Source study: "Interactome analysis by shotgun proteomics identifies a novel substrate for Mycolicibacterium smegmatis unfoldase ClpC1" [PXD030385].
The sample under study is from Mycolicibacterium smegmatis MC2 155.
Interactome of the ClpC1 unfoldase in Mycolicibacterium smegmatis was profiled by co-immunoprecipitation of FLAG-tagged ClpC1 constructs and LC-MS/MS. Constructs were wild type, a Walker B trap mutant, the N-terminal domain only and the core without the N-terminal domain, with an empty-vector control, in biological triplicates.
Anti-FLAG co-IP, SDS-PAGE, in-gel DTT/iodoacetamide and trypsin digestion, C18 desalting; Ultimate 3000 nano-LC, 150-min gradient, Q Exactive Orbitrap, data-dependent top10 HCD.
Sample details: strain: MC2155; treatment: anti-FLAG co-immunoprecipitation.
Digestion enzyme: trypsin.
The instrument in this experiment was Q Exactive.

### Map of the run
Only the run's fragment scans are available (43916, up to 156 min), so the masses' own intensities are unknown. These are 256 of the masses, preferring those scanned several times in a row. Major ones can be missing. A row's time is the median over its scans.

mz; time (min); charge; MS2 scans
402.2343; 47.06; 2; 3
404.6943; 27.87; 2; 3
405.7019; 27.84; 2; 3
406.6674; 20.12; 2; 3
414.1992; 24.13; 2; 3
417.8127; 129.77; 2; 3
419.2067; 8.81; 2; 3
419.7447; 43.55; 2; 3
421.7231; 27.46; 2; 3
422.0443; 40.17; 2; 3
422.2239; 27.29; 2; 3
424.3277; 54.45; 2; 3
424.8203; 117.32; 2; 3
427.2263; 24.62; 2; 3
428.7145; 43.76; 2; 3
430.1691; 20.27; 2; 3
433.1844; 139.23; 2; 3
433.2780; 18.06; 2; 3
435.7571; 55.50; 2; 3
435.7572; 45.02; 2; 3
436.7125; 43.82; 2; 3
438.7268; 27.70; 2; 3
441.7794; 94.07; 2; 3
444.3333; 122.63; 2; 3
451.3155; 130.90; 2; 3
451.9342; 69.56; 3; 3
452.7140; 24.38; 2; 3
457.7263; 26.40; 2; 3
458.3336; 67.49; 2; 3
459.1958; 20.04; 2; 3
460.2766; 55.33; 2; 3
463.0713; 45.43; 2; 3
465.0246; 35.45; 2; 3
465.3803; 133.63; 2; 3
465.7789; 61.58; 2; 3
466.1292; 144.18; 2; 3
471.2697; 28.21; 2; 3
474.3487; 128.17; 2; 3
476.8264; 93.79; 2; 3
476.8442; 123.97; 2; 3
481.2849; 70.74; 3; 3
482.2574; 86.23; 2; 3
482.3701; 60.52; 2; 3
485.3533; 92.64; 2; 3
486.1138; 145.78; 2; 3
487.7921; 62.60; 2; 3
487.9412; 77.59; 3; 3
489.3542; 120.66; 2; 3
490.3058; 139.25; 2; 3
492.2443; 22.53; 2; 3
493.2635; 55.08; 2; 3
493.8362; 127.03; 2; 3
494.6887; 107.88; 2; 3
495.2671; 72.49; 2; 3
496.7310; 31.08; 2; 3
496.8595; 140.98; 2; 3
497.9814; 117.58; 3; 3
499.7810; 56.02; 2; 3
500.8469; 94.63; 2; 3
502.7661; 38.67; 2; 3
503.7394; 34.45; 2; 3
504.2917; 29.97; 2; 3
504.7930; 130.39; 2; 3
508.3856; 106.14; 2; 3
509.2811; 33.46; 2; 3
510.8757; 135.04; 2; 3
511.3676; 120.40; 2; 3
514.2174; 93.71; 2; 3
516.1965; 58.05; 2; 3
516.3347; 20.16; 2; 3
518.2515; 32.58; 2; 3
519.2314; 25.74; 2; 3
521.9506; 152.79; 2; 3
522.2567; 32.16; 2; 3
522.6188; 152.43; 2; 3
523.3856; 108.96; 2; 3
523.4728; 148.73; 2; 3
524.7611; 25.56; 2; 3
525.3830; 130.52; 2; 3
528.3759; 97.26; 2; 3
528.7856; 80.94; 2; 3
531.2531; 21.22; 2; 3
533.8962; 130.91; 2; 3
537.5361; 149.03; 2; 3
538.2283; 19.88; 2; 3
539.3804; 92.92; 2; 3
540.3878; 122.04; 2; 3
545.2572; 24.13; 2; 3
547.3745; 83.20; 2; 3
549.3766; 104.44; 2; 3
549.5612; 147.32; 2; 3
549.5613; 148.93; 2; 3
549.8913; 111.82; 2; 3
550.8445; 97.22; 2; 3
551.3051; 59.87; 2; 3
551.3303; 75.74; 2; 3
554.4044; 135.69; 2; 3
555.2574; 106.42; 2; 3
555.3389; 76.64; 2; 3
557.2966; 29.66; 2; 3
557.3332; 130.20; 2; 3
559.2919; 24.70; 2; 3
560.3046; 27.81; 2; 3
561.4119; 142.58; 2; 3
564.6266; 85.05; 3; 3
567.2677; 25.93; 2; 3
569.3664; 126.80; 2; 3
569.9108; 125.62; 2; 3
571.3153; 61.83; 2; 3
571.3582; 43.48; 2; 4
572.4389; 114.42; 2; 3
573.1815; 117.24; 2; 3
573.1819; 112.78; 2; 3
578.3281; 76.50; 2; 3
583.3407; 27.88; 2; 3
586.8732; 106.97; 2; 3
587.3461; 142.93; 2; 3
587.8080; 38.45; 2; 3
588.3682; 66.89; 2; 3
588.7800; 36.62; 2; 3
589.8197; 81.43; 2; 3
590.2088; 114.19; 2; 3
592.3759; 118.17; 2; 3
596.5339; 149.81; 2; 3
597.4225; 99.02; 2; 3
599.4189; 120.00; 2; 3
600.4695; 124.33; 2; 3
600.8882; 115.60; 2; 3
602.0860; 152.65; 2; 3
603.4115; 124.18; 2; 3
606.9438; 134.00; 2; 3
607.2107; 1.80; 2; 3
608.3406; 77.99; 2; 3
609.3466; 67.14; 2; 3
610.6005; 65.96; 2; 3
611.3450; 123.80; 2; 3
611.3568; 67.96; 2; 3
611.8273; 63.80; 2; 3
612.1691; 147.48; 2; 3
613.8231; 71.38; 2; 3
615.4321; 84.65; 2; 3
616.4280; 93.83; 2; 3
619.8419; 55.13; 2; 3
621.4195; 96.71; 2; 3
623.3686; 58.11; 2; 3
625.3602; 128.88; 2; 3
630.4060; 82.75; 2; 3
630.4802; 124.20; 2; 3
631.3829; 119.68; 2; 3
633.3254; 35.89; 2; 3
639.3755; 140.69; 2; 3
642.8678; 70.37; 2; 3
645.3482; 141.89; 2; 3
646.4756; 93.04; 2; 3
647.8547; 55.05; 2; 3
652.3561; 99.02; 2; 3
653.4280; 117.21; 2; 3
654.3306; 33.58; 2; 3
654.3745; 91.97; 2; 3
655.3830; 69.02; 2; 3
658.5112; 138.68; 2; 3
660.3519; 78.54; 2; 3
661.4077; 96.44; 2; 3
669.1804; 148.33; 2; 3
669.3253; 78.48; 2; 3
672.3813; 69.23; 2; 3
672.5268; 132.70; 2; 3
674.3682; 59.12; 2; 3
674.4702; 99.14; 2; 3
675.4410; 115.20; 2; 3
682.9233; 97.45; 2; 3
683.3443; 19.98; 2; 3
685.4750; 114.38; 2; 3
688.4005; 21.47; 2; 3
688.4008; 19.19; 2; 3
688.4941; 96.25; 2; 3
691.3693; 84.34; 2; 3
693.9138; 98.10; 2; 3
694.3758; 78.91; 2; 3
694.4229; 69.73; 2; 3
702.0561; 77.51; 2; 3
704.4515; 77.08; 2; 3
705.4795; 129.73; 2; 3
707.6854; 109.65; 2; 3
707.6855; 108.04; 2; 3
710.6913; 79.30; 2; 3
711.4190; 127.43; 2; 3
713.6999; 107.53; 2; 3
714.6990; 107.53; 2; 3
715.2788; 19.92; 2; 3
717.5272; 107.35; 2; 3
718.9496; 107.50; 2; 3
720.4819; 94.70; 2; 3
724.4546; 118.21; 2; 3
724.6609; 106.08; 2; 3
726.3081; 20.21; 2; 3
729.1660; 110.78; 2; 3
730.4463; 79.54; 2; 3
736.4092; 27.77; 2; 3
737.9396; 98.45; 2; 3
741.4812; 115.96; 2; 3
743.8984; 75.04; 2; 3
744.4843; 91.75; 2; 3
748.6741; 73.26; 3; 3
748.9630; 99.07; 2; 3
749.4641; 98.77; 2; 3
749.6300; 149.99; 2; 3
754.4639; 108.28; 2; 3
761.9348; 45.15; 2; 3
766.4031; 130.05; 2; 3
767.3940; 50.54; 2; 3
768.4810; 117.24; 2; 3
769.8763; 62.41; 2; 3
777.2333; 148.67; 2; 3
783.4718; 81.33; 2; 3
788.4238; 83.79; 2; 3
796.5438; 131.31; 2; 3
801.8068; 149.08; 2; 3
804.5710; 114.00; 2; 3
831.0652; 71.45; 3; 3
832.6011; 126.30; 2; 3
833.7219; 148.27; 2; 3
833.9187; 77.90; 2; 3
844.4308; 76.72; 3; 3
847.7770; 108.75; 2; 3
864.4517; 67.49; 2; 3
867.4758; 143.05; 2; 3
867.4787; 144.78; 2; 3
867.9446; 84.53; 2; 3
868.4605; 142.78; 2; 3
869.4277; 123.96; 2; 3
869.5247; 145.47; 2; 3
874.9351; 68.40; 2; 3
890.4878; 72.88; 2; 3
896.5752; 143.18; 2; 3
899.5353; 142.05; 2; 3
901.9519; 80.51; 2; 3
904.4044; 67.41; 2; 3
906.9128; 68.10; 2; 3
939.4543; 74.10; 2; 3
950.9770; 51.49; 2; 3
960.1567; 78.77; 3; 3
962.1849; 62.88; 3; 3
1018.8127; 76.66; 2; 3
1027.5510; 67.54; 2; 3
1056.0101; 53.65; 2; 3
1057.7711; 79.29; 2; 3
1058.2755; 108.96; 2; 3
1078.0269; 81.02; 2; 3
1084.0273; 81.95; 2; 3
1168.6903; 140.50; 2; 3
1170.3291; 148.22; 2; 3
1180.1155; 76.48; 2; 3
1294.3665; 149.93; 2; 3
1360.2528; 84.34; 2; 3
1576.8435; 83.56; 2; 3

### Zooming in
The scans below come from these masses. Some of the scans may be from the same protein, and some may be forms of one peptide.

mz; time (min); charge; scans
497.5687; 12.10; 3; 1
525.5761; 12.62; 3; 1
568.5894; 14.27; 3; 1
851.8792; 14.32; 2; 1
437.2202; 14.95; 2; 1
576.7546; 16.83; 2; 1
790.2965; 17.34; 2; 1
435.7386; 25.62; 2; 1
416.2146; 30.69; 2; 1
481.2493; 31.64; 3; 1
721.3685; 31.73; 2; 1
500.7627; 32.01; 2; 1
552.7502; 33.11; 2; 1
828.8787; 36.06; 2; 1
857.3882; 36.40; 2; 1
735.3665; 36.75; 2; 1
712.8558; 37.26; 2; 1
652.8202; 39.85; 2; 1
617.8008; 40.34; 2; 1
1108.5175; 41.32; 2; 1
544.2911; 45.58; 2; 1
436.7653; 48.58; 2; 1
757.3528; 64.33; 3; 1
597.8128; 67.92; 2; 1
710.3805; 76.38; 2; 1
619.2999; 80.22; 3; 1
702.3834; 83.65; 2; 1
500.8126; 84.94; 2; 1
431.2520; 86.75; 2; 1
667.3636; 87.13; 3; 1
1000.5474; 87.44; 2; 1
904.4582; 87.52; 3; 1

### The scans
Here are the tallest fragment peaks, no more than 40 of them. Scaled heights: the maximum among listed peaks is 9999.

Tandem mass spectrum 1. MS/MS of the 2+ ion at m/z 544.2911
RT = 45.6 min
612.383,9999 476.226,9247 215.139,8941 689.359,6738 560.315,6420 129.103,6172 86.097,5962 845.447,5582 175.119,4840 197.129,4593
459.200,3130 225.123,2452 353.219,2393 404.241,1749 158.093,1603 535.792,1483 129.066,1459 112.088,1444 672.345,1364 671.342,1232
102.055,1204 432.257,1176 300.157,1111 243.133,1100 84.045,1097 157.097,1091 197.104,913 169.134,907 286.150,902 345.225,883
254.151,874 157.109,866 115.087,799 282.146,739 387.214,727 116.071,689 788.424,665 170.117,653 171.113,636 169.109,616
Best hit: EIGVEGASGLR [0.99]
From: Transcription termination factor Rho (rho, I7G6F1)
Fragment assignments: imm E-H2O at 84.045; imm L/I at 86.097; a_1 at 102.055; imm R-NH3 at 112.088; int. GA at 129.066; int. GV-CO at 129.103; int. GV at 157.097; y_1-H2O at 157.109; y_1-NH3 at 158.093; int. IG at 171.113; y_1 at 175.119; a_2 at 215.139; b_2-H2O at 225.123; b_2 at 243.133; b_3-H2O at 282.146; b_3 at 300.157; y_3 at 345.225; y_4 at 432.257; y_6 at 560.315; y_7-H2O at 671.342; y_7 at 689.359; y_8 at 788.424; y_9 at 845.447

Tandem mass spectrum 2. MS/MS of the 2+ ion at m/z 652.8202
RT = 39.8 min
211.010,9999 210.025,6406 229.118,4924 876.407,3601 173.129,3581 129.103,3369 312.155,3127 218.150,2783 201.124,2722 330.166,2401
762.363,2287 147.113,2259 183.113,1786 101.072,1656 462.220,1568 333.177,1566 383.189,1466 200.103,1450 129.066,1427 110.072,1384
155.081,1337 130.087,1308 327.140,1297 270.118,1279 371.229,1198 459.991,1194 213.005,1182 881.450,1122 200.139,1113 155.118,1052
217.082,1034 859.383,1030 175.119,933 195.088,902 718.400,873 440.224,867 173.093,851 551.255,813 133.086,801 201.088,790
Best hit: LDTVNGGSVEDAK [0.99]
From: Transcription termination factor Rho (rho, I7G6F1)
Fragment assignments: y_1-H2O at 129.103; y_1-NH3 at 130.087; y_1 at 147.113; y_2-H2O at 200.139; a_2 at 201.124; y_2 at 218.150; b_2 at 229.118; b_3-H2O at 312.155; b_3 at 330.166; y_3 at 333.177; y_4 at 462.220; y_8 at 762.363; y_9-NH3 at 859.383; y_9 at 876.407

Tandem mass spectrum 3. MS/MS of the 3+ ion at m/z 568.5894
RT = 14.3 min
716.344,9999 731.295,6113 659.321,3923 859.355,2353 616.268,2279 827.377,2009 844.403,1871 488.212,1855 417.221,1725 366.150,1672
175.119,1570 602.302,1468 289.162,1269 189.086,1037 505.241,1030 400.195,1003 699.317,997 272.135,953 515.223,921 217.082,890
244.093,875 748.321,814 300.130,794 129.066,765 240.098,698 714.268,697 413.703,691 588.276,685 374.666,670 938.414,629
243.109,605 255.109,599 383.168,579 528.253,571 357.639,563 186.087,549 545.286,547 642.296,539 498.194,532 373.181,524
Best hit: SERDQDQQGGGQQNR picked at isotope +1 [0.99]
From: Transcription termination factor Rho (rho, I7G6F1)
Fragment assignments: y_1 at 175.119; int. QG at 186.087; a_2 at 189.086; b_2 at 217.082; int. QN at 243.109; int. DQ at 244.093; y_2-NH3 at 272.135; y_2 at 289.162; int. QGGG at 300.130; b_6-NH3^2+ at 357.639; b_6^2+ at 366.150; b_3 at 373.181; y_3-NH3 at 400.195; y_3 at 417.221; b_4 at 488.212; int. RDQD at 515.223; y_4-NH3 at 528.253; a_5 at 588.276; y_5 at 602.302; b_5 at 616.268; y_6-NH3 at 642.296; y_6 at 659.321; y_7-NH3 at 699.317; b_6-NH3 at 714.268; y_7 at 716.344; b_6 at 731.295; y_8-NH3 at 827.377; y_8 at 844.403; b_7 at 859.355

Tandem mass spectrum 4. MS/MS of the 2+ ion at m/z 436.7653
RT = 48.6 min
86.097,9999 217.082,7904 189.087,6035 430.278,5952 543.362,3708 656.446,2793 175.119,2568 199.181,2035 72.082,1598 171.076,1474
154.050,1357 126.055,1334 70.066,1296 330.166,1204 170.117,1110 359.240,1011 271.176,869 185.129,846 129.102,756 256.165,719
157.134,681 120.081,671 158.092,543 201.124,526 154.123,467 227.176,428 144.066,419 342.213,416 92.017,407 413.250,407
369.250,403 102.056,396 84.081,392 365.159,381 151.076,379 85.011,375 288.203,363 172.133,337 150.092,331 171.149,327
Best hit: SELIAAIR [0.99]
From: Transcription termination factor Rho (rho, I7G6F1)
Fragment assignments: imm L/I at 86.097; imm E at 102.056; int. IA-CO at 157.134; y_1-NH3 at 158.092; y_1 at 175.119; int. IA at 185.129; a_2 at 189.087; int. LI-CO at 199.181; b_2 at 217.082; int. LI at 227.176; int. IAA at 256.165; y_2-NH3 at 271.176; y_2 at 288.203; b_3 at 330.166; y_3-NH3 at 342.213; y_3 at 359.240; int. LIAA at 369.250; y_4-NH3 at 413.250; y_4 at 430.278; y_5 at 543.362; y_6 at 656.446

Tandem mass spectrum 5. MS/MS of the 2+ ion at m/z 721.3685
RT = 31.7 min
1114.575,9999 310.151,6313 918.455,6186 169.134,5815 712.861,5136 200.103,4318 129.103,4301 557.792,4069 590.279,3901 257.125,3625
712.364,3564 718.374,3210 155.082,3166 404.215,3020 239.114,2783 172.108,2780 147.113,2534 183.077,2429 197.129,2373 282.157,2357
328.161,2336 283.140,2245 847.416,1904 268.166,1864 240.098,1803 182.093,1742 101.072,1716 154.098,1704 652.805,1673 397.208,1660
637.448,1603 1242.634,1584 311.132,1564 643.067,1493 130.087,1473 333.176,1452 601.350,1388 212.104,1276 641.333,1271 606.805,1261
Best hit: QAGAPVAEKGEAGEK [0.99]
From: Transcription termination factor Rho (rho, I7G6F1)
Fragment assignments: a_1 at 101.072; y_1-H2O at 129.103; y_1-NH3 at 130.087; y_1 at 147.113; int. PV-CO at 169.134; a_2 at 172.108; b_2-H2O at 182.093; b_2-NH3 at 183.077; int. PV at 197.129; b_2 at 200.103; b_3-H2O at 239.114; b_3-NH3 at 240.098; b_3 at 257.125; int. APV at 268.166; b_4-H2O at 310.151; b_4-NH3 at 311.132; b_4 at 328.161; y_3 at 333.176; int. PVAE at 397.208; y_4 at 404.215; y_11^2+ at 557.792; y_6 at 590.279; precursor-H2O^2+ at 712.364; precursor-NH3^2+ at 712.861; y_7 at 718.374; y_8 at 847.416; y_9 at 918.455; y_11 at 1114.575; y_13 at 1242.634

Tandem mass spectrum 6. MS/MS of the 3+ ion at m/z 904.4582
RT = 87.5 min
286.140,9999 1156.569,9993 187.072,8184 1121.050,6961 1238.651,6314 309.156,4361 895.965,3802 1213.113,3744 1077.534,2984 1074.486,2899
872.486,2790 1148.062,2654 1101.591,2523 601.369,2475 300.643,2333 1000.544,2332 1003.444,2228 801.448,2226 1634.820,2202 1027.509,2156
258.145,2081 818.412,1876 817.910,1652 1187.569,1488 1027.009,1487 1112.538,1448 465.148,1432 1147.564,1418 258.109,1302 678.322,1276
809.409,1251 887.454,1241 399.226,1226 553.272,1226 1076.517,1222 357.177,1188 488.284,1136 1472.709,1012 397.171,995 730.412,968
Best hit: GEVIASTFDRPPSDHTQAAELAIER picked at isotope +1 [0.99]
From: Transcription termination factor Rho (rho, I7G6F1)
Fragment assignments: b_2 at 187.072; a_3 at 258.145; b_3 at 286.140; int. PPSD at 397.171; b_4 at 399.226; y_4 at 488.284; y_5 at 601.369; y_6 at 730.412; y_7 at 801.448; y_15^2+ at 817.910; y_15^2+ M+1 at 818.412; y_8 at 872.486; y_16-NH3^2+ at 887.454; y_16^2+ at 895.965; y_9 at 1000.544; y_18^2+ at 1027.009; y_18^2+ M+1 at 1027.509; y_19^2+ at 1077.534; y_10 at 1101.591; y_20-NH3^2+ at 1112.538; y_20^2+ at 1121.050; b_22^2+ at 1147.564; y_21-NH3^2+ at 1148.062; y_21^2+ at 1156.569; y_22^2+ at 1213.113; y_11 at 1238.651; b_14 at 1472.709; y_15 at 1634.820

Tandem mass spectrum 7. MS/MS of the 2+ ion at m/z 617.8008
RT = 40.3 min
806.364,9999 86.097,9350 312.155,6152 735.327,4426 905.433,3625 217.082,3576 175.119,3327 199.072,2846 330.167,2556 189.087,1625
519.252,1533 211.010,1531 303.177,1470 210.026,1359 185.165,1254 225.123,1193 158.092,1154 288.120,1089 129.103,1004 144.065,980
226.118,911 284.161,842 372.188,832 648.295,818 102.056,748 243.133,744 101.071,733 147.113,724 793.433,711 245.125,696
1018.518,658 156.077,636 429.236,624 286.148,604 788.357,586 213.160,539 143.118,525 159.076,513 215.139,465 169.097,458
Best hit: DTLVASESEGAR [0.99]
From: Amine oxidase (MSMEG_2526, A0QVC5)
Fragment assignments: imm L/I at 86.097; imm E at 102.056; y_1-NH3 at 158.092; int. AS at 159.076; y_1 at 175.119; int. LV-CO at 185.165; a_2 at 189.087; b_2-H2O at 199.072; int. LV at 213.160; int. TL at 215.139; b_2 at 217.082; y_3-NH3 at 286.148; int. ASE at 288.120; y_3 at 303.177; b_3-H2O at 312.155; b_3 at 330.167; b_4 at 429.236; y_5 at 519.252; y_6 at 648.295; y_7 at 735.327; y_8-H2O at 788.357; y_8 at 806.364; y_9 at 905.433; y_10 at 1018.518

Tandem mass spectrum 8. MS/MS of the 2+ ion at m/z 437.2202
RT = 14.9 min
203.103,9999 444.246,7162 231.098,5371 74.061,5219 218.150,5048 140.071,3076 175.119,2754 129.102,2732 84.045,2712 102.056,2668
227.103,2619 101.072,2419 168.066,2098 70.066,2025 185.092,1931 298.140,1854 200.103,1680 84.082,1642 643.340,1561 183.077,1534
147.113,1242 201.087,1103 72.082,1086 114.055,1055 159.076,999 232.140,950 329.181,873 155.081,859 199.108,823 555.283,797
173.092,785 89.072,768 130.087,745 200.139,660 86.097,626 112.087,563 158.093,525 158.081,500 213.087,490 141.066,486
Best hit: TEAQPEAK [0.99]
From: Transcription termination factor Rho (rho, I7G6F1)
Fragment assignments: imm P at 70.066; a_1 at 74.061; imm E-H2O at 84.045; imm K-NH3 at 84.082; imm Q at 101.072; imm E at 102.056; y_1-H2O at 129.102; y_1-NH3 at 130.087; y_1 at 147.113; int. EA-CO at 173.092; int. EA-H2O at 183.077; int. PE-CO at 199.108; int. AQ at 200.103; y_2-H2O at 200.139; int. EA at 201.087; a_2 at 203.103; b_2-H2O at 213.087; y_2 at 218.150; int. PE at 227.103; b_2 at 231.098; int. PEA at 298.140; y_3-H2O at 329.181; y_4 at 444.246; y_5-NH3 at 555.283; y_6 at 643.340

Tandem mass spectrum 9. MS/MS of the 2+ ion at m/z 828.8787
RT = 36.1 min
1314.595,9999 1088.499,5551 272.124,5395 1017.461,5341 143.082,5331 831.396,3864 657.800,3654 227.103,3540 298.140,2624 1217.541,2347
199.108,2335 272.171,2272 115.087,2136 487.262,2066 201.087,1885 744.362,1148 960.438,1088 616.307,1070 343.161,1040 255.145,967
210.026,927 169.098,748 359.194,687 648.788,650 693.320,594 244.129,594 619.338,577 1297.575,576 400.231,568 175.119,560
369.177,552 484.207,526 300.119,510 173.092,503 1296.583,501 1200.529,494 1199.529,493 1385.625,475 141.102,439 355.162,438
Best hit: AAEAPEAGESQESQPR [0.99]
From: Transcription termination factor Rho (rho, I7G6F1)
Fragment assignments: a_2 at 115.087; int. AP-CO at 141.102; b_2 at 143.082; int. AP at 169.098; int. AE-CO at 173.092; y_1 at 175.119; int. PE-CO at 199.108; int. AE at 201.087; int. PE at 227.103; a_3 at 244.129; y_2-NH3 at 255.145; b_3 at 272.124; y_2 at 272.171; int. EAP at 298.140; b_4 at 343.161; int. PEAG at 355.162; int. AEAP at 369.177; y_3 at 400.231; int. PEAGE at 484.207; y_4 at 487.262; y_5 at 616.307; y_12^2+ at 657.800; y_13^2+ at 693.320; y_6 at 744.362; y_7 at 831.396; y_8 at 960.438; y_9 at 1017.461; y_10 at 1088.499; y_11-H2O at 1199.529; y_11-H2O M+1 at 1200.529; y_11 at 1217.541; y_12-H2O at 1296.583; y_12-NH3 at 1297.575; y_12 at 1314.595; y_13 at 1385.625

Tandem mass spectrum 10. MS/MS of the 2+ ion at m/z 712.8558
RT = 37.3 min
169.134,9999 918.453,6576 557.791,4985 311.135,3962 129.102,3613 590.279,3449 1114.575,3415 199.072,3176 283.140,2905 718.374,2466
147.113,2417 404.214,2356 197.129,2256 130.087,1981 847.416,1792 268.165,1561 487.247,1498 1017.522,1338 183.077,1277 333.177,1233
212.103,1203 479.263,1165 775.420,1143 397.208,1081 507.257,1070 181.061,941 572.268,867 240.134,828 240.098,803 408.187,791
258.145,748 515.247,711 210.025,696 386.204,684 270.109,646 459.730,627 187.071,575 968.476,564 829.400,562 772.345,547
Relative to scan 5, the neutral mass is about 17.03 Da lighter. Shared peaks include scan 5's y_3, y_4, y_6, y_7, y_8, y_9, y_11 and y_11^2+. Shifted by that mass: scan 5's b_2 to 183.077, b_3 to 240.098, b_4 to 311.135.
Best hit: (pyro)-QAGAPVAEKGEAGEK [0.99]
From: Transcription termination factor Rho (rho, I7G6F1)
Fragment assignments: y_1-H2O at 129.102; y_1-NH3 at 130.087; y_1 at 147.113; int. PV-CO at 169.134; b_2 at 183.077; int. GE at 187.071; int. PV at 197.129; a_3 at 212.103; b_3 at 240.098; y_2-H2O at 258.145; int. APV at 268.165; a_4 at 283.140; b_4 at 311.135; y_3 at 333.177; y_4-H2O at 386.204; int. PVAE at 397.208; y_4 at 404.214; b_5 at 408.187; y_9^2+ at 459.730; a_6 at 479.263; b_6 at 507.257; y_5-H2O at 515.247; y_11^2+ at 557.791; y_6-H2O at 572.268; y_6 at 590.279; y_7 at 718.374; y_8-H2O at 829.400; y_8 at 847.416; y_9 at 918.453; y_10 at 1017.522; y_11 at 1114.575

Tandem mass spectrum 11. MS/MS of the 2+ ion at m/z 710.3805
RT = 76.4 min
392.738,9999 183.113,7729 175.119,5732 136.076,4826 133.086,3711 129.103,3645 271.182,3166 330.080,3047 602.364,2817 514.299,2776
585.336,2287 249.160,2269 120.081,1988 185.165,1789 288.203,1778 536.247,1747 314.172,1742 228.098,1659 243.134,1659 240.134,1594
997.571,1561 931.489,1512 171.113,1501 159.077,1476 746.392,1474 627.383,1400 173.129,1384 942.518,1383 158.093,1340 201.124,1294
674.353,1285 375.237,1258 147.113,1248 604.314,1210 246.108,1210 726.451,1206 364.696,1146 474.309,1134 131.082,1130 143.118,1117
Best hit: SASLSTM(ox)VLPELR [0.99]
From: Transcription termination factor Rho (rho, I7G6F1)
Fragment assignments: a_2 at 131.082; y_1-NH3 at 158.093; b_2 at 159.077; y_1 at 175.119; b_3-H2O at 228.098; b_3 at 246.108; y_2 at 288.203; y_4 at 514.299; y_5 at 627.383; y_6 at 726.451; y_9-CH4SO at 997.571

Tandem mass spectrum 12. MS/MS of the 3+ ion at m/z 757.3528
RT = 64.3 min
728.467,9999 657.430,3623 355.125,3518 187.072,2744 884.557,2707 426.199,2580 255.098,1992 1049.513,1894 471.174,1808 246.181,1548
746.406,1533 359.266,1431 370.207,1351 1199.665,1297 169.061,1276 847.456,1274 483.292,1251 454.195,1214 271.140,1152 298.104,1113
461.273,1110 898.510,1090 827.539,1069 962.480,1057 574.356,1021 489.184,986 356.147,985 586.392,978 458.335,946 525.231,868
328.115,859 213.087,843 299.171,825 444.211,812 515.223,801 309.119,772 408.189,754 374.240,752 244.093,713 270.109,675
Best hit: (ac)-TETDLFTADNASDTGDLSGAVK [0.90]
From: Transcription termination factor Rho (rho, I7G6F1)
Fragment assignments: y_2 at 246.181; b_2-H2O at 255.098; b_3-H2O at 356.147; y_4 at 374.240; y_5 at 461.273; b_4-H2O at 471.174; b_4 at 489.184; y_6 at 574.356; y_8 at 746.406; y_9 at 847.456; y_10 at 962.480; y_11 at 1049.513

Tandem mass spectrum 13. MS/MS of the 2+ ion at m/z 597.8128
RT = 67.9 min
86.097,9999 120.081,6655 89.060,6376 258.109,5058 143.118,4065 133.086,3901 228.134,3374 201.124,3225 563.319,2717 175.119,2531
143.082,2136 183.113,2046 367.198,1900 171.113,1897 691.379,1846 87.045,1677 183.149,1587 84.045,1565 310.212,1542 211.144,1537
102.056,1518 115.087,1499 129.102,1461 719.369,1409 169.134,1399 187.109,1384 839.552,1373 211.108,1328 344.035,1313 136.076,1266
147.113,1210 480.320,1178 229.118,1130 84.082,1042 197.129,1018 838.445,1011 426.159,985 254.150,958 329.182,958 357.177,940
Best hit: LNEFGAPVGYK [0.99]
From: Amine oxidase (MSMEG_2526, A0QVC5)
Fragment assignments: imm E-H2O at 84.045; imm K-NH3 at 84.082; imm L/I at 86.097; imm E at 102.056; imm F at 120.081; y_1-H2O at 129.102; imm Y at 136.076; y_1 at 147.113; b_2-NH3 at 211.108; b_2 at 228.134; int. PVG at 254.150; a_3 at 329.182; b_3 at 357.177; y_3 at 367.198; y_5 at 563.319; y_7 at 691.379; y_8 at 838.445

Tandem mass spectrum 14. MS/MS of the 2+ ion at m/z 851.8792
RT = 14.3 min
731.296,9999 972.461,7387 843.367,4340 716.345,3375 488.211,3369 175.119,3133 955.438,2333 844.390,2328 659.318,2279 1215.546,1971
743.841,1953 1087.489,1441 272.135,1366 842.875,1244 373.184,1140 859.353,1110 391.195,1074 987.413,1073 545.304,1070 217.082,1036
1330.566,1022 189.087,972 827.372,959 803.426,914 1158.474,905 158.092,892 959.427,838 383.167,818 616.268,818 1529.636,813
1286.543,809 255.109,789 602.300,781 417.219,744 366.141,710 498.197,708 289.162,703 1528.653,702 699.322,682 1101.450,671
Best hit: SERDQDQQGGGQQNR [0.99]
From: Transcription termination factor Rho (rho, I7G6F1)
Fragment assignments: y_1-NH3 at 158.092; y_1 at 175.119; a_2 at 189.087; b_2 at 217.082; y_2-NH3 at 272.135; y_2 at 289.162; b_3 at 373.184; y_3 at 417.219; b_4 at 488.211; y_5 at 602.300; b_5 at 616.268; y_6 at 659.318; y_7-NH3 at 699.322; y_7 at 716.345; b_6 at 731.296; y_13^2+ at 743.841; y_8-NH3 at 827.372; precursor-H2O^2+ at 842.875; precursor-NH3^2+ at 843.367; b_7 at 859.353; y_9-NH3 at 955.438; y_9 at 972.461; b_8 at 987.413; y_10 at 1087.489; b_10 at 1101.450; b_11 at 1158.474; y_11 at 1215.546; b_12 at 1286.543; y_12 at 1330.566

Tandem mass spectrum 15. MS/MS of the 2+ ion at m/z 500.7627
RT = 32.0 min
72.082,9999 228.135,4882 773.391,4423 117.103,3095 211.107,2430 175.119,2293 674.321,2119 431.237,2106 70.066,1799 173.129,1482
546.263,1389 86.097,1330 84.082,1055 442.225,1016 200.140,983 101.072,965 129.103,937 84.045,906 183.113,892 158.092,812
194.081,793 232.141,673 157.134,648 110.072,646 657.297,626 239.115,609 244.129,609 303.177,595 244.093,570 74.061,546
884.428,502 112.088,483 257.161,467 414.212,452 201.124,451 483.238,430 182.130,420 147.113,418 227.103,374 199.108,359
Best hit: VQVQDQAGR [0.99]
From: Tryptophan synthase beta chain (trpB, I7G1G4)
Fragment assignments: imm V at 72.082; imm Q-NH3 at 84.045; imm Q at 101.072; imm R-NH3 at 112.088; y_1-NH3 at 158.092; y_1 at 175.119; a_2 at 200.140; b_2-NH3 at 211.107; b_2 at 228.135; y_2 at 232.141; int. QD at 244.093; y_3 at 303.177; y_4-NH3 at 414.212; y_4 at 431.237; y_8-H2O^2+ at 442.225; y_5 at 546.263; y_6-NH3 at 657.297; y_6 at 674.321; y_7 at 773.391; y_8-NH3 at 884.428

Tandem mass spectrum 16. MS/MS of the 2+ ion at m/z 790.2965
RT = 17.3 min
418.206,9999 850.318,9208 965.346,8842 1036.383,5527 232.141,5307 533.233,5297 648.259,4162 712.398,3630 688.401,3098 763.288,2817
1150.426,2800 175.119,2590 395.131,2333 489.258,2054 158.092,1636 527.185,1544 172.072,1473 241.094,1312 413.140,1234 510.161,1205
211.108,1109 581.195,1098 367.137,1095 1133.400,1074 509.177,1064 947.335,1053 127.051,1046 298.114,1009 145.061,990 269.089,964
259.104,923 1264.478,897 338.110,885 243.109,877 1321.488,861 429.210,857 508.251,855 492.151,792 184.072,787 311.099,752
Best hit: GGGSGNNADSDDDGEGR [0.99]
From: Transcription termination factor Rho (rho, I7G6F1)
Fragment assignments: int. GS-H2O at 127.051; int. GS at 145.061; y_1-NH3 at 158.092; b_3 at 172.072; y_1 at 175.119; y_2 at 232.141; b_4-H2O at 241.094; b_4 at 259.104; b_5-H2O at 298.114; b_6-NH3 at 413.140; y_4 at 418.206; b_7-NH3 at 527.185; y_5 at 533.233; y_6 at 648.259; y_7 at 763.288; y_8 at 850.318; y_9-H2O at 947.335; y_9 at 965.346; y_10 at 1036.383; y_11-NH3 at 1133.400; y_11 at 1150.426; y_12 at 1264.478; y_13 at 1321.488

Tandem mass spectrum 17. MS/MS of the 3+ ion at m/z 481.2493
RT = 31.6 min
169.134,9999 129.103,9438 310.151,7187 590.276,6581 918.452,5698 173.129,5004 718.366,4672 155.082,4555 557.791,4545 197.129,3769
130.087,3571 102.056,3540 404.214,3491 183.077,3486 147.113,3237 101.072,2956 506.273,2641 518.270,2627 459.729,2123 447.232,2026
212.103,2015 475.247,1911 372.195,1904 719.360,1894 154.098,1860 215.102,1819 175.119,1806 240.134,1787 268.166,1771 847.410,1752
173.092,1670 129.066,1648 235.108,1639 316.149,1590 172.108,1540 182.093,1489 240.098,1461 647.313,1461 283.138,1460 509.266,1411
Same neutral mass as scan 5, at another charge and at about the same time. Shared peaks include that scan's y_1, y_4, y_6, y_7, y_8, y_9 and y_11^2+.
Best hit: QAGAPVAEKGEAGEK [0.99]
From: Transcription termination factor Rho (rho, I7G6F1)
Fragment assignments: a_1 at 101.072; imm E at 102.056; int. AG at 129.066; y_1-H2O at 129.103; y_1-NH3 at 130.087; y_1 at 147.113; int. PV-CO at 169.134; a_2 at 172.108; b_2-H2O at 182.093; b_2-NH3 at 183.077; int. PV at 197.129; b_3-NH3 at 240.098; int. APV at 268.166; b_4-H2O at 310.151; y_3-NH3 at 316.149; y_4 at 404.214; y_9^2+ at 459.729; precursor-H2O^3+ at 475.247; b_6-H2O at 506.273; y_10^2+ at 509.266; y_11^2+ at 557.791; y_6 at 590.276; y_7 at 718.366; y_8 at 847.410; y_9 at 918.452

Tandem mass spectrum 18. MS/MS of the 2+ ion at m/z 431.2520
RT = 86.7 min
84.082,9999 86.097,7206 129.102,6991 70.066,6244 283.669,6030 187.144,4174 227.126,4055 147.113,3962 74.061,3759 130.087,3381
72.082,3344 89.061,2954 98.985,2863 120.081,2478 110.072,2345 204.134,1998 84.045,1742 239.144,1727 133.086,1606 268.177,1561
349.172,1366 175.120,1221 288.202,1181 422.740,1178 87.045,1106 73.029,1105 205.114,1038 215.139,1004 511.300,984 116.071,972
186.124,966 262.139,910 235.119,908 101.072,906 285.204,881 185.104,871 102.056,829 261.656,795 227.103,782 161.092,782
Best hit: KRPEFGK [0.98]
From: Transcription termination factor Rho (rho, I7G6F1)
Fragment assignments: imm P at 70.066; imm E-H2O at 84.045; imm K-NH3 at 84.082; imm E at 102.056; imm F at 120.081; y_1-H2O at 129.102; y_1-NH3 at 130.087; y_1 at 147.113; y_2-H2O at 186.124; y_2 at 204.134; b_2-NH3 at 268.177; b_2 at 285.204; precursor-NH3^2+ at 422.740; b_4 at 511.300

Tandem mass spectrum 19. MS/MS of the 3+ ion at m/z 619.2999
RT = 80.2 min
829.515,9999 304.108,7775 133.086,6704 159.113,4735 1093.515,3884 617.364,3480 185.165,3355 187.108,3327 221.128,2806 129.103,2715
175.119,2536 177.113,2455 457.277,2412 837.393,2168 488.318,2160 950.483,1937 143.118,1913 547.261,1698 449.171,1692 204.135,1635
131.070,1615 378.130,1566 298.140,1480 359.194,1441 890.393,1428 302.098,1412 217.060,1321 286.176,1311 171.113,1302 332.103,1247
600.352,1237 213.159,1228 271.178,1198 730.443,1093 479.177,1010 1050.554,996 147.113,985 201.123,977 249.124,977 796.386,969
Best hit: VATFDDIPAEYKDADGK picked at isotope +1 [0.90]
From: ABC Polyamine/Opine/Phosphonate transporter, periplasmic ligand binding protein (MSMEG_6524, A0R6E9)
Fragment assignments: y_1-H2O at 129.103; a_2 at 143.118; y_1 at 147.113; b_2 at 171.113; y_2-NH3 at 187.108; y_2 at 204.135; y_10^2+ at 547.261; y_7 at 796.386; y_10 at 1093.515

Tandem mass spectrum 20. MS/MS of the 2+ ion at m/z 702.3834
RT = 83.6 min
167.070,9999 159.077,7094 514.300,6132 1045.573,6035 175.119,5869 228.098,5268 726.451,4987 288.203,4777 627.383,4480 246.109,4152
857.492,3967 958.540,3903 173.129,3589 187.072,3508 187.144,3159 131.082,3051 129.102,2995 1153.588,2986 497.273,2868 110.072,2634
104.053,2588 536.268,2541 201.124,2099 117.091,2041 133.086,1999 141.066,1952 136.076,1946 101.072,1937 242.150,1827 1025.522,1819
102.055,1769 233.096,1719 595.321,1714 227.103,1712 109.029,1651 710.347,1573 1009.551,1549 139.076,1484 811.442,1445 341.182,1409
Compared with scan 11, the neutral mass is about 15.99 Da lighter. The peaks in common include scan 11's b_2, b_3, y_1, y_2, y_4, y_5 and y_6.
Best hit: SASLSTMVLPELR [0.99]
From: Transcription termination factor Rho (rho, I7G6F1)
Fragment assignments: imm E at 102.055; imm M at 104.053; a_2 at 131.082; b_2-H2O at 141.066; b_2 at 159.077; int. SL-CO at 173.129; y_1 at 175.119; int. SL at 201.124; int. PE at 227.103; b_3-H2O at 228.098; int. TM at 233.096; b_3 at 246.109; y_2 at 288.203; b_4-H2O at 341.182; y_4-NH3 at 497.273; y_4 at 514.300; y_5 at 627.383; y_6 at 726.451; y_7 at 857.492; y_8 at 958.540; y_9 at 1045.573

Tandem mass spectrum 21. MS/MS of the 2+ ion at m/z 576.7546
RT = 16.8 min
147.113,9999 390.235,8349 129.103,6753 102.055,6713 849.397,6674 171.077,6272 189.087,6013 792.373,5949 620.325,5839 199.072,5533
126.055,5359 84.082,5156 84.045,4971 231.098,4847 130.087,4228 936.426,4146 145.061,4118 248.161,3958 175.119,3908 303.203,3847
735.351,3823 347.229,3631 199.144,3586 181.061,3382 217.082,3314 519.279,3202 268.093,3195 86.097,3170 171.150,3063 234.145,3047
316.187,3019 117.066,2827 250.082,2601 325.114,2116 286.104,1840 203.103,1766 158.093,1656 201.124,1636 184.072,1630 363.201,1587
Best hit: ESSGGDTESGVK [0.99]
From: ABC Polyamine/Opine/Phosphonate transporter, periplasmic ligand binding protein (MSMEG_6524, A0R6E9)
Fragment assignments: imm E-H2O at 84.045; imm K-NH3 at 84.082; a_1 at 102.055; int. SG-CO at 117.066; y_1-H2O at 129.103; y_1-NH3 at 130.087; int. SG at 145.061; y_1 at 147.113; a_2 at 189.087; b_2-H2O at 199.072; int. TE-CO at 203.103; b_2 at 217.082; int. TE at 231.098; b_3-H2O at 286.104; y_3 at 303.203; y_4 at 390.235; y_5 at 519.279; y_6 at 620.325; y_7 at 735.351; y_8 at 792.373; y_9 at 849.397; y_10 at 936.426

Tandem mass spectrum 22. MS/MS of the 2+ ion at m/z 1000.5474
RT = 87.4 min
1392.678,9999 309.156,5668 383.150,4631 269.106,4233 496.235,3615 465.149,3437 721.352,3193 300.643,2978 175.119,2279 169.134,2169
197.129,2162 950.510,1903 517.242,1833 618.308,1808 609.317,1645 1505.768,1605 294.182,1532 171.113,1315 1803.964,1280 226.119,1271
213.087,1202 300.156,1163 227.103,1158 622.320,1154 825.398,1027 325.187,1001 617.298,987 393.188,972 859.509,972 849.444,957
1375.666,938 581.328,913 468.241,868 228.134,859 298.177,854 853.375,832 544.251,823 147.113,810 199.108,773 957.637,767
Best hit: VPPVTSVEDLLKPEYQGK picked at isotope +1 [0.90]
From: ABC Polyamine/Opine/Phosphonate transporter, periplasmic ligand binding protein (MSMEG_6524, A0R6E9)
Fragment assignments: y_1 at 147.113; a_2 at 169.134; b_2 at 197.129; b_3 at 294.182; b_6 at 581.328; y_6 at 721.352; y_7 at 849.444; y_17^2+ at 950.510; y_13 at 1505.768

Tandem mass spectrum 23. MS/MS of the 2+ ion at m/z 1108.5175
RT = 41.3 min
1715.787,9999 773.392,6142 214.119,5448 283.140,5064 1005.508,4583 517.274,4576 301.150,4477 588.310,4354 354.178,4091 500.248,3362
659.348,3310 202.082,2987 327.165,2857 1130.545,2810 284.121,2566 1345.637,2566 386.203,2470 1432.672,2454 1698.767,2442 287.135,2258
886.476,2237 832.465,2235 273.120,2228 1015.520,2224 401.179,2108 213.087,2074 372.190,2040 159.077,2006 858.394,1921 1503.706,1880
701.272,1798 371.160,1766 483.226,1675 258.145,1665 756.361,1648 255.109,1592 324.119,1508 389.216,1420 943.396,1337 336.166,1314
Best hit: VNSAQPDASSQDEINAANQQK picked at isotope +1 [0.99]
From: ABC Polyamine/Opine/Phosphonate transporter, periplasmic ligand binding protein (MSMEG_6524, A0R6E9)
Fragment assignments: int. SA at 159.077; int. NS at 202.082; int. PD at 213.087; b_2 at 214.119; int. NSA-H2O at 255.109; y_2-NH3 at 258.145; int. NSA at 273.120; b_3-H2O at 283.140; b_3-NH3 at 284.121; int. SAQ at 287.135; b_3 at 301.150; b_4-H2O at 354.178; b_4 at 372.190; y_3-NH3 at 386.203; int. NSAQ at 401.179; b_5-NH3 at 483.226; b_5 at 500.248; y_4 at 517.274; y_5 at 588.310; y_6 at 659.348; y_7-NH3 at 756.361; y_7 at 773.392; y_16^2+ at 858.394; y_8 at 886.476; y_9 at 1015.520; y_10 at 1130.545; y_12 at 1345.637; y_13 at 1432.672; y_14 at 1503.706; b_17 at 1698.767; y_16 at 1715.787

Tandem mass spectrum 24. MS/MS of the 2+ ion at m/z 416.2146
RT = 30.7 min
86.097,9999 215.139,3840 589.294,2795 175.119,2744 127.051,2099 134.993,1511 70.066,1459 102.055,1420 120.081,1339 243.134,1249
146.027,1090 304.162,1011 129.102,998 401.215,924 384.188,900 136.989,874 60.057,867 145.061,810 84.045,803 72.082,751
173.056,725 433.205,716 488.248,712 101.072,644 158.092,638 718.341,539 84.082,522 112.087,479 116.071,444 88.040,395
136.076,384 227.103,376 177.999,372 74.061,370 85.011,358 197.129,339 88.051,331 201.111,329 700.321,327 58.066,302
Best hit: LETSPER [0.99]
From: Transcription termination factor Rho (rho, I7G6F1)
Fragment assignments: imm P at 70.066; imm T at 74.061; imm E-H2O at 84.045; imm L/I at 86.097; imm E at 102.055; imm R-NH3 at 112.087; y_1-NH3 at 158.092; y_1 at 175.119; a_2 at 215.139; int. PE at 227.103; b_2 at 243.134; y_2 at 304.162; y_3-NH3 at 384.188; y_3 at 401.215; y_4 at 488.248; y_5 at 589.294; y_6-H2O at 700.321; y_6 at 718.341

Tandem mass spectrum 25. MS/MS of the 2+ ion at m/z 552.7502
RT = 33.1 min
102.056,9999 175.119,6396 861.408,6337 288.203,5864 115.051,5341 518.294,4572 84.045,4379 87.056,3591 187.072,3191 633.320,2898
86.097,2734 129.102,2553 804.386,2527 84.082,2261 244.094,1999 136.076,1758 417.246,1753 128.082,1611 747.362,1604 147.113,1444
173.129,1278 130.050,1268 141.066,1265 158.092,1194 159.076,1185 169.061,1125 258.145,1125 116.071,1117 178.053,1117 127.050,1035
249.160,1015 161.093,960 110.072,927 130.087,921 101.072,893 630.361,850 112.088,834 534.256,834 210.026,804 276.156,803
Best hit: GGEGGNDTELR [0.99]
From: Transcription termination factor Rho (rho, I7G6F1)
Fragment assignments: imm E-H2O at 84.045; imm L/I at 86.097; a_2 at 87.056; imm E at 102.056; imm R-NH3 at 112.088; b_2 at 115.051; y_1-NH3 at 158.092; int. GE-CO at 159.076; int. GE-H2O at 169.061; y_1 at 175.119; int. GE at 187.072; b_3 at 244.094; y_2 at 288.203; y_3 at 417.246; y_4 at 518.294; y_5 at 633.320; y_6 at 747.362; y_7 at 804.386; y_8 at 861.408

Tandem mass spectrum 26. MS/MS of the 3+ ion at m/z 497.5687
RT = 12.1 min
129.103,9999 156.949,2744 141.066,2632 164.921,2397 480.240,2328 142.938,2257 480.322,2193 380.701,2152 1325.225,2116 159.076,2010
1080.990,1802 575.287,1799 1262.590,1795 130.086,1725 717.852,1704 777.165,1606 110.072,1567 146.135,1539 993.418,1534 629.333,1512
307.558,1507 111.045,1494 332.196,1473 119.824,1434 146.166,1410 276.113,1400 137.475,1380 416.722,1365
Best hit: GEKDGQDGKQDQGK picked at isotope +1 [0.60] / something unlisted [0.40]
From: Transcription termination factor Rho (rho, I7G6F1), if the peptide is right
Fragment assignments: y_1-H2O at 129.103; y_1-NH3 at 130.086; a_2 at 159.076; y_3 at 332.196; y_7^2+ at 380.701; y_5 at 575.287

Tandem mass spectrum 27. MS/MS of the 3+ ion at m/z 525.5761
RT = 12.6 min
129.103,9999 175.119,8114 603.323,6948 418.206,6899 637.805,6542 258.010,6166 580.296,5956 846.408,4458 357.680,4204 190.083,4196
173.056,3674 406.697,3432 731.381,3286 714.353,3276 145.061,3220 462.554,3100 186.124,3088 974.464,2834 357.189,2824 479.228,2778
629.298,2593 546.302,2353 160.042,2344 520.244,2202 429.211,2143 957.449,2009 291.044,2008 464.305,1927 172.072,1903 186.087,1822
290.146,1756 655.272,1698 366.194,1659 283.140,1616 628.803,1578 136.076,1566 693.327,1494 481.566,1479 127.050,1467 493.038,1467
Best hit: DGQDGKQDQGKQDR [0.99]
From: Transcription termination factor Rho (rho, I7G6F1)
Fragment assignments: a_2 at 145.061; b_2 at 173.056; y_1 at 175.119; int. GQ at 186.087; int. GK at 186.124; y_2 at 290.146; y_6-H2O^2+ at 357.189; y_6-NH3^2+ at 357.680; y_6^2+ at 366.194; y_3 at 418.206; int. QDGK at 429.211; y_8-NH3^2+ at 479.228; y_4 at 546.302; y_10^2+ at 580.296; y_5 at 603.323; y_11-H2O^2+ at 628.803; y_11-NH3^2+ at 629.298; y_11^2+ at 637.805; y_12-NH3^2+ at 693.327; y_6-NH3 at 714.353; y_6 at 731.381; y_7 at 846.408; y_8-NH3 at 957.449; y_8 at 974.464

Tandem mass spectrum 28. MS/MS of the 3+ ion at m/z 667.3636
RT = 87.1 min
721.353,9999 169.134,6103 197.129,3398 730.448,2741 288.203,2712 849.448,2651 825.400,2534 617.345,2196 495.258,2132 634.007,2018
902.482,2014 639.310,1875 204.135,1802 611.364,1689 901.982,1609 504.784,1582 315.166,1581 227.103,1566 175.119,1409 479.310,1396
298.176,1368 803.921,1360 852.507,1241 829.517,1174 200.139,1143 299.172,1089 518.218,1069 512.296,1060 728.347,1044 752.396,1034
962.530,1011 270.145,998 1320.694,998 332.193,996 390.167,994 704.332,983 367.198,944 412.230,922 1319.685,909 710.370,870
Best hit: VPPVTSVEDLLKPEYQGK picked at isotope +1 [0.99]
From: ABC Polyamine/Opine/Phosphonate transporter, periplasmic ligand binding protein (MSMEG_6524, A0R6E9)
Fragment assignments: a_2 at 169.134; b_2 at 197.129; y_2 at 204.135; int. PE at 227.103; int. PVT at 298.176; y_3-NH3 at 315.166; y_3 at 332.193; int. PEY at 390.167; y_4 at 495.258; y_17^3+ at 634.007; y_6-NH3 at 704.332; y_6 at 721.353; y_14^2+ at 803.921; y_7 at 849.448; y_16^2+ at 901.982; y_16^2+ M+1 at 902.482; y_8 at 962.530; y_11 at 1319.685; y_11 M+1 at 1320.694

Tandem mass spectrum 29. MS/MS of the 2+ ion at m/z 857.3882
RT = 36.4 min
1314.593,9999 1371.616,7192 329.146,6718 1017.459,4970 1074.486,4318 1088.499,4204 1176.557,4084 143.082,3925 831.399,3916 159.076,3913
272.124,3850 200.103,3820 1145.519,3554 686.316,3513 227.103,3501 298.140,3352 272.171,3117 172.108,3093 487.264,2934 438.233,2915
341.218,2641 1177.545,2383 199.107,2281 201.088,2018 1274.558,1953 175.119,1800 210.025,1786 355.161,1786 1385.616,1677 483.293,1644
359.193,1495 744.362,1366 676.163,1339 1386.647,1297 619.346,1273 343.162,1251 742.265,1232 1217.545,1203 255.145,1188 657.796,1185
Best hit: AAEAPEAGE(cam)SQESQPR [0.20] / (cam)-AAEAPEAGESQESQPR [0.20] / something unlisted [0.60]
Positional isomers that this scan does not fully resolve.
From: Transcription termination factor Rho (rho, I7G6F1), if the peptide is right
Fragment assignments for the first candidate: b_2 at 143.082; y_1 at 175.119; int. PE-CO at 199.107; int. AE at 201.088; int. PE at 227.103; y_2-NH3 at 255.145; b_3 at 272.124; y_2 at 272.171; int. EAP at 298.140; b_4 at 343.162; int. PEAG at 355.161; y_4 at 487.264; y_12^2+ at 686.316; y_6 at 744.362; y_7 at 831.399; y_8 at 1017.459; y_9 at 1074.486; y_10 at 1145.519; y_11 at 1274.558; y_12 at 1371.616

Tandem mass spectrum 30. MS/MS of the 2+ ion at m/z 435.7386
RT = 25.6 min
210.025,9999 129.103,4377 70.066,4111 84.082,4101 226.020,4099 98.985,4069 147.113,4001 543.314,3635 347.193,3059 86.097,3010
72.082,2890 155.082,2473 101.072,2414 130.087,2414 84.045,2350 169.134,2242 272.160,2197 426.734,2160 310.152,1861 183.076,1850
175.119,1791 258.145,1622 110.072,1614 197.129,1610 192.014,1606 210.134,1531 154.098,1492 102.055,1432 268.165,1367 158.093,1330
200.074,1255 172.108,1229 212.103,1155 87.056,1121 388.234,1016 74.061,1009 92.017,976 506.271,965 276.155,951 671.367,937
Relative to scan 5, the neutral mass is about 571.26 Da lighter. Recurring here: scan 5's y_1. Moved by the same mass, divided by the ion's charge: that scan's y_8 to 276.155 (y_2 here), y_9 to 347.193 (y_3 here), y_11 to 543.314 (y_5 here), y_11^2+ to 272.160 (y_5^2+ here), y_13 to 671.367 (y_7 here).
Best hit: QAGAPVAEK [0.99]
From: Transcription termination factor Rho (rho, I7G6F1)
Fragment assignments: imm P at 70.066; imm V at 72.082; imm E-H2O at 84.045; imm K-NH3 at 84.082; a_1 at 101.072; imm E at 102.055; y_1-H2O at 129.103; y_1-NH3 at 130.087; y_1 at 147.113; a_2 at 172.108; b_2-NH3 at 183.076; y_2-H2O at 258.145; int. APV at 268.165; y_5^2+ at 272.160; y_2 at 276.155; b_4-H2O at 310.152; y_3 at 347.193; precursor-H2O^2+ at 426.734; b_6-H2O at 506.271; y_5 at 543.314; y_7 at 671.367

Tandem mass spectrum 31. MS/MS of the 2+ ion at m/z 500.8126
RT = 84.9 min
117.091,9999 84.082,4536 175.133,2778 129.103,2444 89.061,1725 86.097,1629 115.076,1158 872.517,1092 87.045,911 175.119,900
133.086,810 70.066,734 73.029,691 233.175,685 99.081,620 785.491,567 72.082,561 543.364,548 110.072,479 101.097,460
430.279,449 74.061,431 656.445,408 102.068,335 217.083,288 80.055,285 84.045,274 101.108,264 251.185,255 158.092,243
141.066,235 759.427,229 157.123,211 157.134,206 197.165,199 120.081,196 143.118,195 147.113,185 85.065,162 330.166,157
Relative to scan 4, the neutral mass is about 128.09 Da heavier. Recurring here: scan 4's y_1, y_4, y_5 and y_6.
Best hit: KSELIAAIR [0.99]
From: Transcription termination factor Rho (rho, I7G6F1)
Fragment assignments: imm E-H2O at 84.045; imm K-NH3 at 84.082; imm L/I at 86.097; a_1 at 101.108; y_1-NH3 at 158.092; y_1 at 175.119; y_4 at 430.279; y_5 at 543.364; y_6 at 656.445; y_7 at 785.491; y_8 at 872.517

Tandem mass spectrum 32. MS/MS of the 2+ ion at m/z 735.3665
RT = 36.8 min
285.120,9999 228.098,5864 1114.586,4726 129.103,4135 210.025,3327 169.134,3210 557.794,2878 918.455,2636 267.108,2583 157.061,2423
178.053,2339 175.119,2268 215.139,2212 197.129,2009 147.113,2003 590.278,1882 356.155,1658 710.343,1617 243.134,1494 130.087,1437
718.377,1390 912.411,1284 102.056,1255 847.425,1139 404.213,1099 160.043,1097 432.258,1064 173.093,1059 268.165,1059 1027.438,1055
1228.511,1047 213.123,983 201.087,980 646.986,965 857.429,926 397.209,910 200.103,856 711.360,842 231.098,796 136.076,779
Relative to scan 17, the neutral mass is about 27.99 Da heavier. Shared peaks include that scan's y_1, y_4, y_6, y_7, y_8, y_9 and y_11^2+.
Best hit: (fo)-QAGAPVAEKGEAGEK [0.90]
From: Transcription termination factor Rho (rho, I7G6F1)
Fragment assignments: imm E at 102.056; y_1-H2O at 129.103; y_1-NH3 at 130.087; y_1 at 147.113; b_1 at 157.061; int. PV-CO at 169.134; int. AE-CO at 173.093; int. PV at 197.129; a_2 at 200.103; int. AE at 201.087; b_2 at 228.098; b_3-H2O at 267.108; int. APV at 268.165; b_3 at 285.120; b_4 at 356.155; int. PVAE at 397.209; y_4 at 404.213; y_11^2+ at 557.794; y_6 at 590.278; y_7 at 718.377; y_8 at 847.425; y_9 at 918.455; y_11 at 1114.586

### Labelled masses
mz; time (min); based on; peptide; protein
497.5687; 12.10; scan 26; GEKDGQDGKQDQGK picked at isotope +1 (uncertain); rho, if the peptide is right
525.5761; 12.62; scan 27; DGQDGKQDQGKQDR; rho
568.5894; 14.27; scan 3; SERDQDQQGGGQQNR picked at isotope +1; rho
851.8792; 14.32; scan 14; SERDQDQQGGGQQNR; rho
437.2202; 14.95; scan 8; TEAQPEAK; rho
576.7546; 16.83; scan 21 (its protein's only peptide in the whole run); ESSGGDTESGVK; ABC Polyamine/Opine/Phosphonate transporter, periplasmic ligand binding protein (A0R6E9) (rests on one peptide)
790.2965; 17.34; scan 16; GGGSGNNADSDDDGEGR; rho
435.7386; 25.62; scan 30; QAGAPVAEK; rho
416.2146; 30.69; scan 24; LETSPER; rho
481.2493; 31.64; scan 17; QAGAPVAEKGEAGEK; rho
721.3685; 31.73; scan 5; QAGAPVAEKGEAGEK; rho
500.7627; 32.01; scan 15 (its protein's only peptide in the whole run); VQVQDQAGR; trpB (rests on one peptide)
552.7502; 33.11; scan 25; GGEGGNDTELR; rho
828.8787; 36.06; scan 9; AAEAPEAGESQESQPR; rho
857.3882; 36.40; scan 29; AAEAPEAGE(cam)SQESQPR (only a guess); rho, if the peptide is right
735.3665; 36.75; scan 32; (fo)-QAGAPVAEKGEAGEK; rho
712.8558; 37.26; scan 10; (pyro)-QAGAPVAEKGEAGEK; rho
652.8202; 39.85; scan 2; LDTVNGGSVEDAK; rho
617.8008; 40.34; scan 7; DTLVASESEGAR; Amine oxidase (A0QVC5)
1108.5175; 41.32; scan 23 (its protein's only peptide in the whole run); VNSAQPDASSQDEINAANQQK picked at isotope +1; ABC Polyamine/Opine/Phosphonate transporter, periplasmic ligand binding protein (A0R6E9) (rests on one peptide)
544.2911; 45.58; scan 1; EIGVEGASGLR; rho
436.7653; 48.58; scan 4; SELIAAIR; rho
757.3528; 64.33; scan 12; (ac)-TETDLFTADNASDTGDLSGAVK; rho
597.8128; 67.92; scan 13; LNEFGAPVGYK; Amine oxidase (A0QVC5)
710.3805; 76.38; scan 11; SASLSTM(ox)VLPELR; rho
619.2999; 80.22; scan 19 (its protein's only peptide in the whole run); VATFDDIPAEYKDADGK picked at isotope +1; ABC Polyamine/Opine/Phosphonate transporter, periplasmic ligand binding protein (A0R6E9) (rests on one peptide)
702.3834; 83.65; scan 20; SASLSTMVLPELR; rho
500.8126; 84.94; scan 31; KSELIAAIR; rho
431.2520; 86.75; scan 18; KRPEFGK; rho
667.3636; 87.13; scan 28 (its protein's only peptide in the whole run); VPPVTSVEDLLKPEYQGK picked at isotope +1; ABC Polyamine/Opine/Phosphonate transporter, periplasmic ligand binding protein (A0R6E9) (rests on one peptide)
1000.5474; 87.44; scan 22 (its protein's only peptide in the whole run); VPPVTSVEDLLKPEYQGK picked at isotope +1; ABC Polyamine/Opine/Phosphonate transporter, periplasmic ligand binding protein (A0R6E9) (rests on one peptide)
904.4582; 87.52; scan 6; GEVIASTFDRPPSDHTQAAELAIER picked at isotope +1; rho

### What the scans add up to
- Scans 1, 2, 3, 4, 5, 6, 8, 9, 10, 11, 12, 14, 16, 17, 18, 20, 24, 25, 27, 30, 31 and 32: 17 peptides of Transcription termination factor Rho (rho, I7G6F1). These scans cover residues 23-44, 53-65, 70-89, 133-147, 152-159, 193-208, 226-271, 289-299, 377-396, 408-414 and 483-507 of its 685 residues. Scans 26 and 29 may belong here too.
- Scans 7 and 13: 2 peptides of Amine oxidase (MSMEG_2526, A0QVC5). These scans cover residues 495-506 and 524-534 of its 657 residues.
- Scans 19, 21, 22, 23 and 28: 4 peptides of ABC Polyamine/Opine/Phosphonate transporter, periplasmic ligand binding protein (MSMEG_6524, A0R6E9). These scans cover residues 36-47, 100-120, 148-164 and 182-199 of its 383 residues.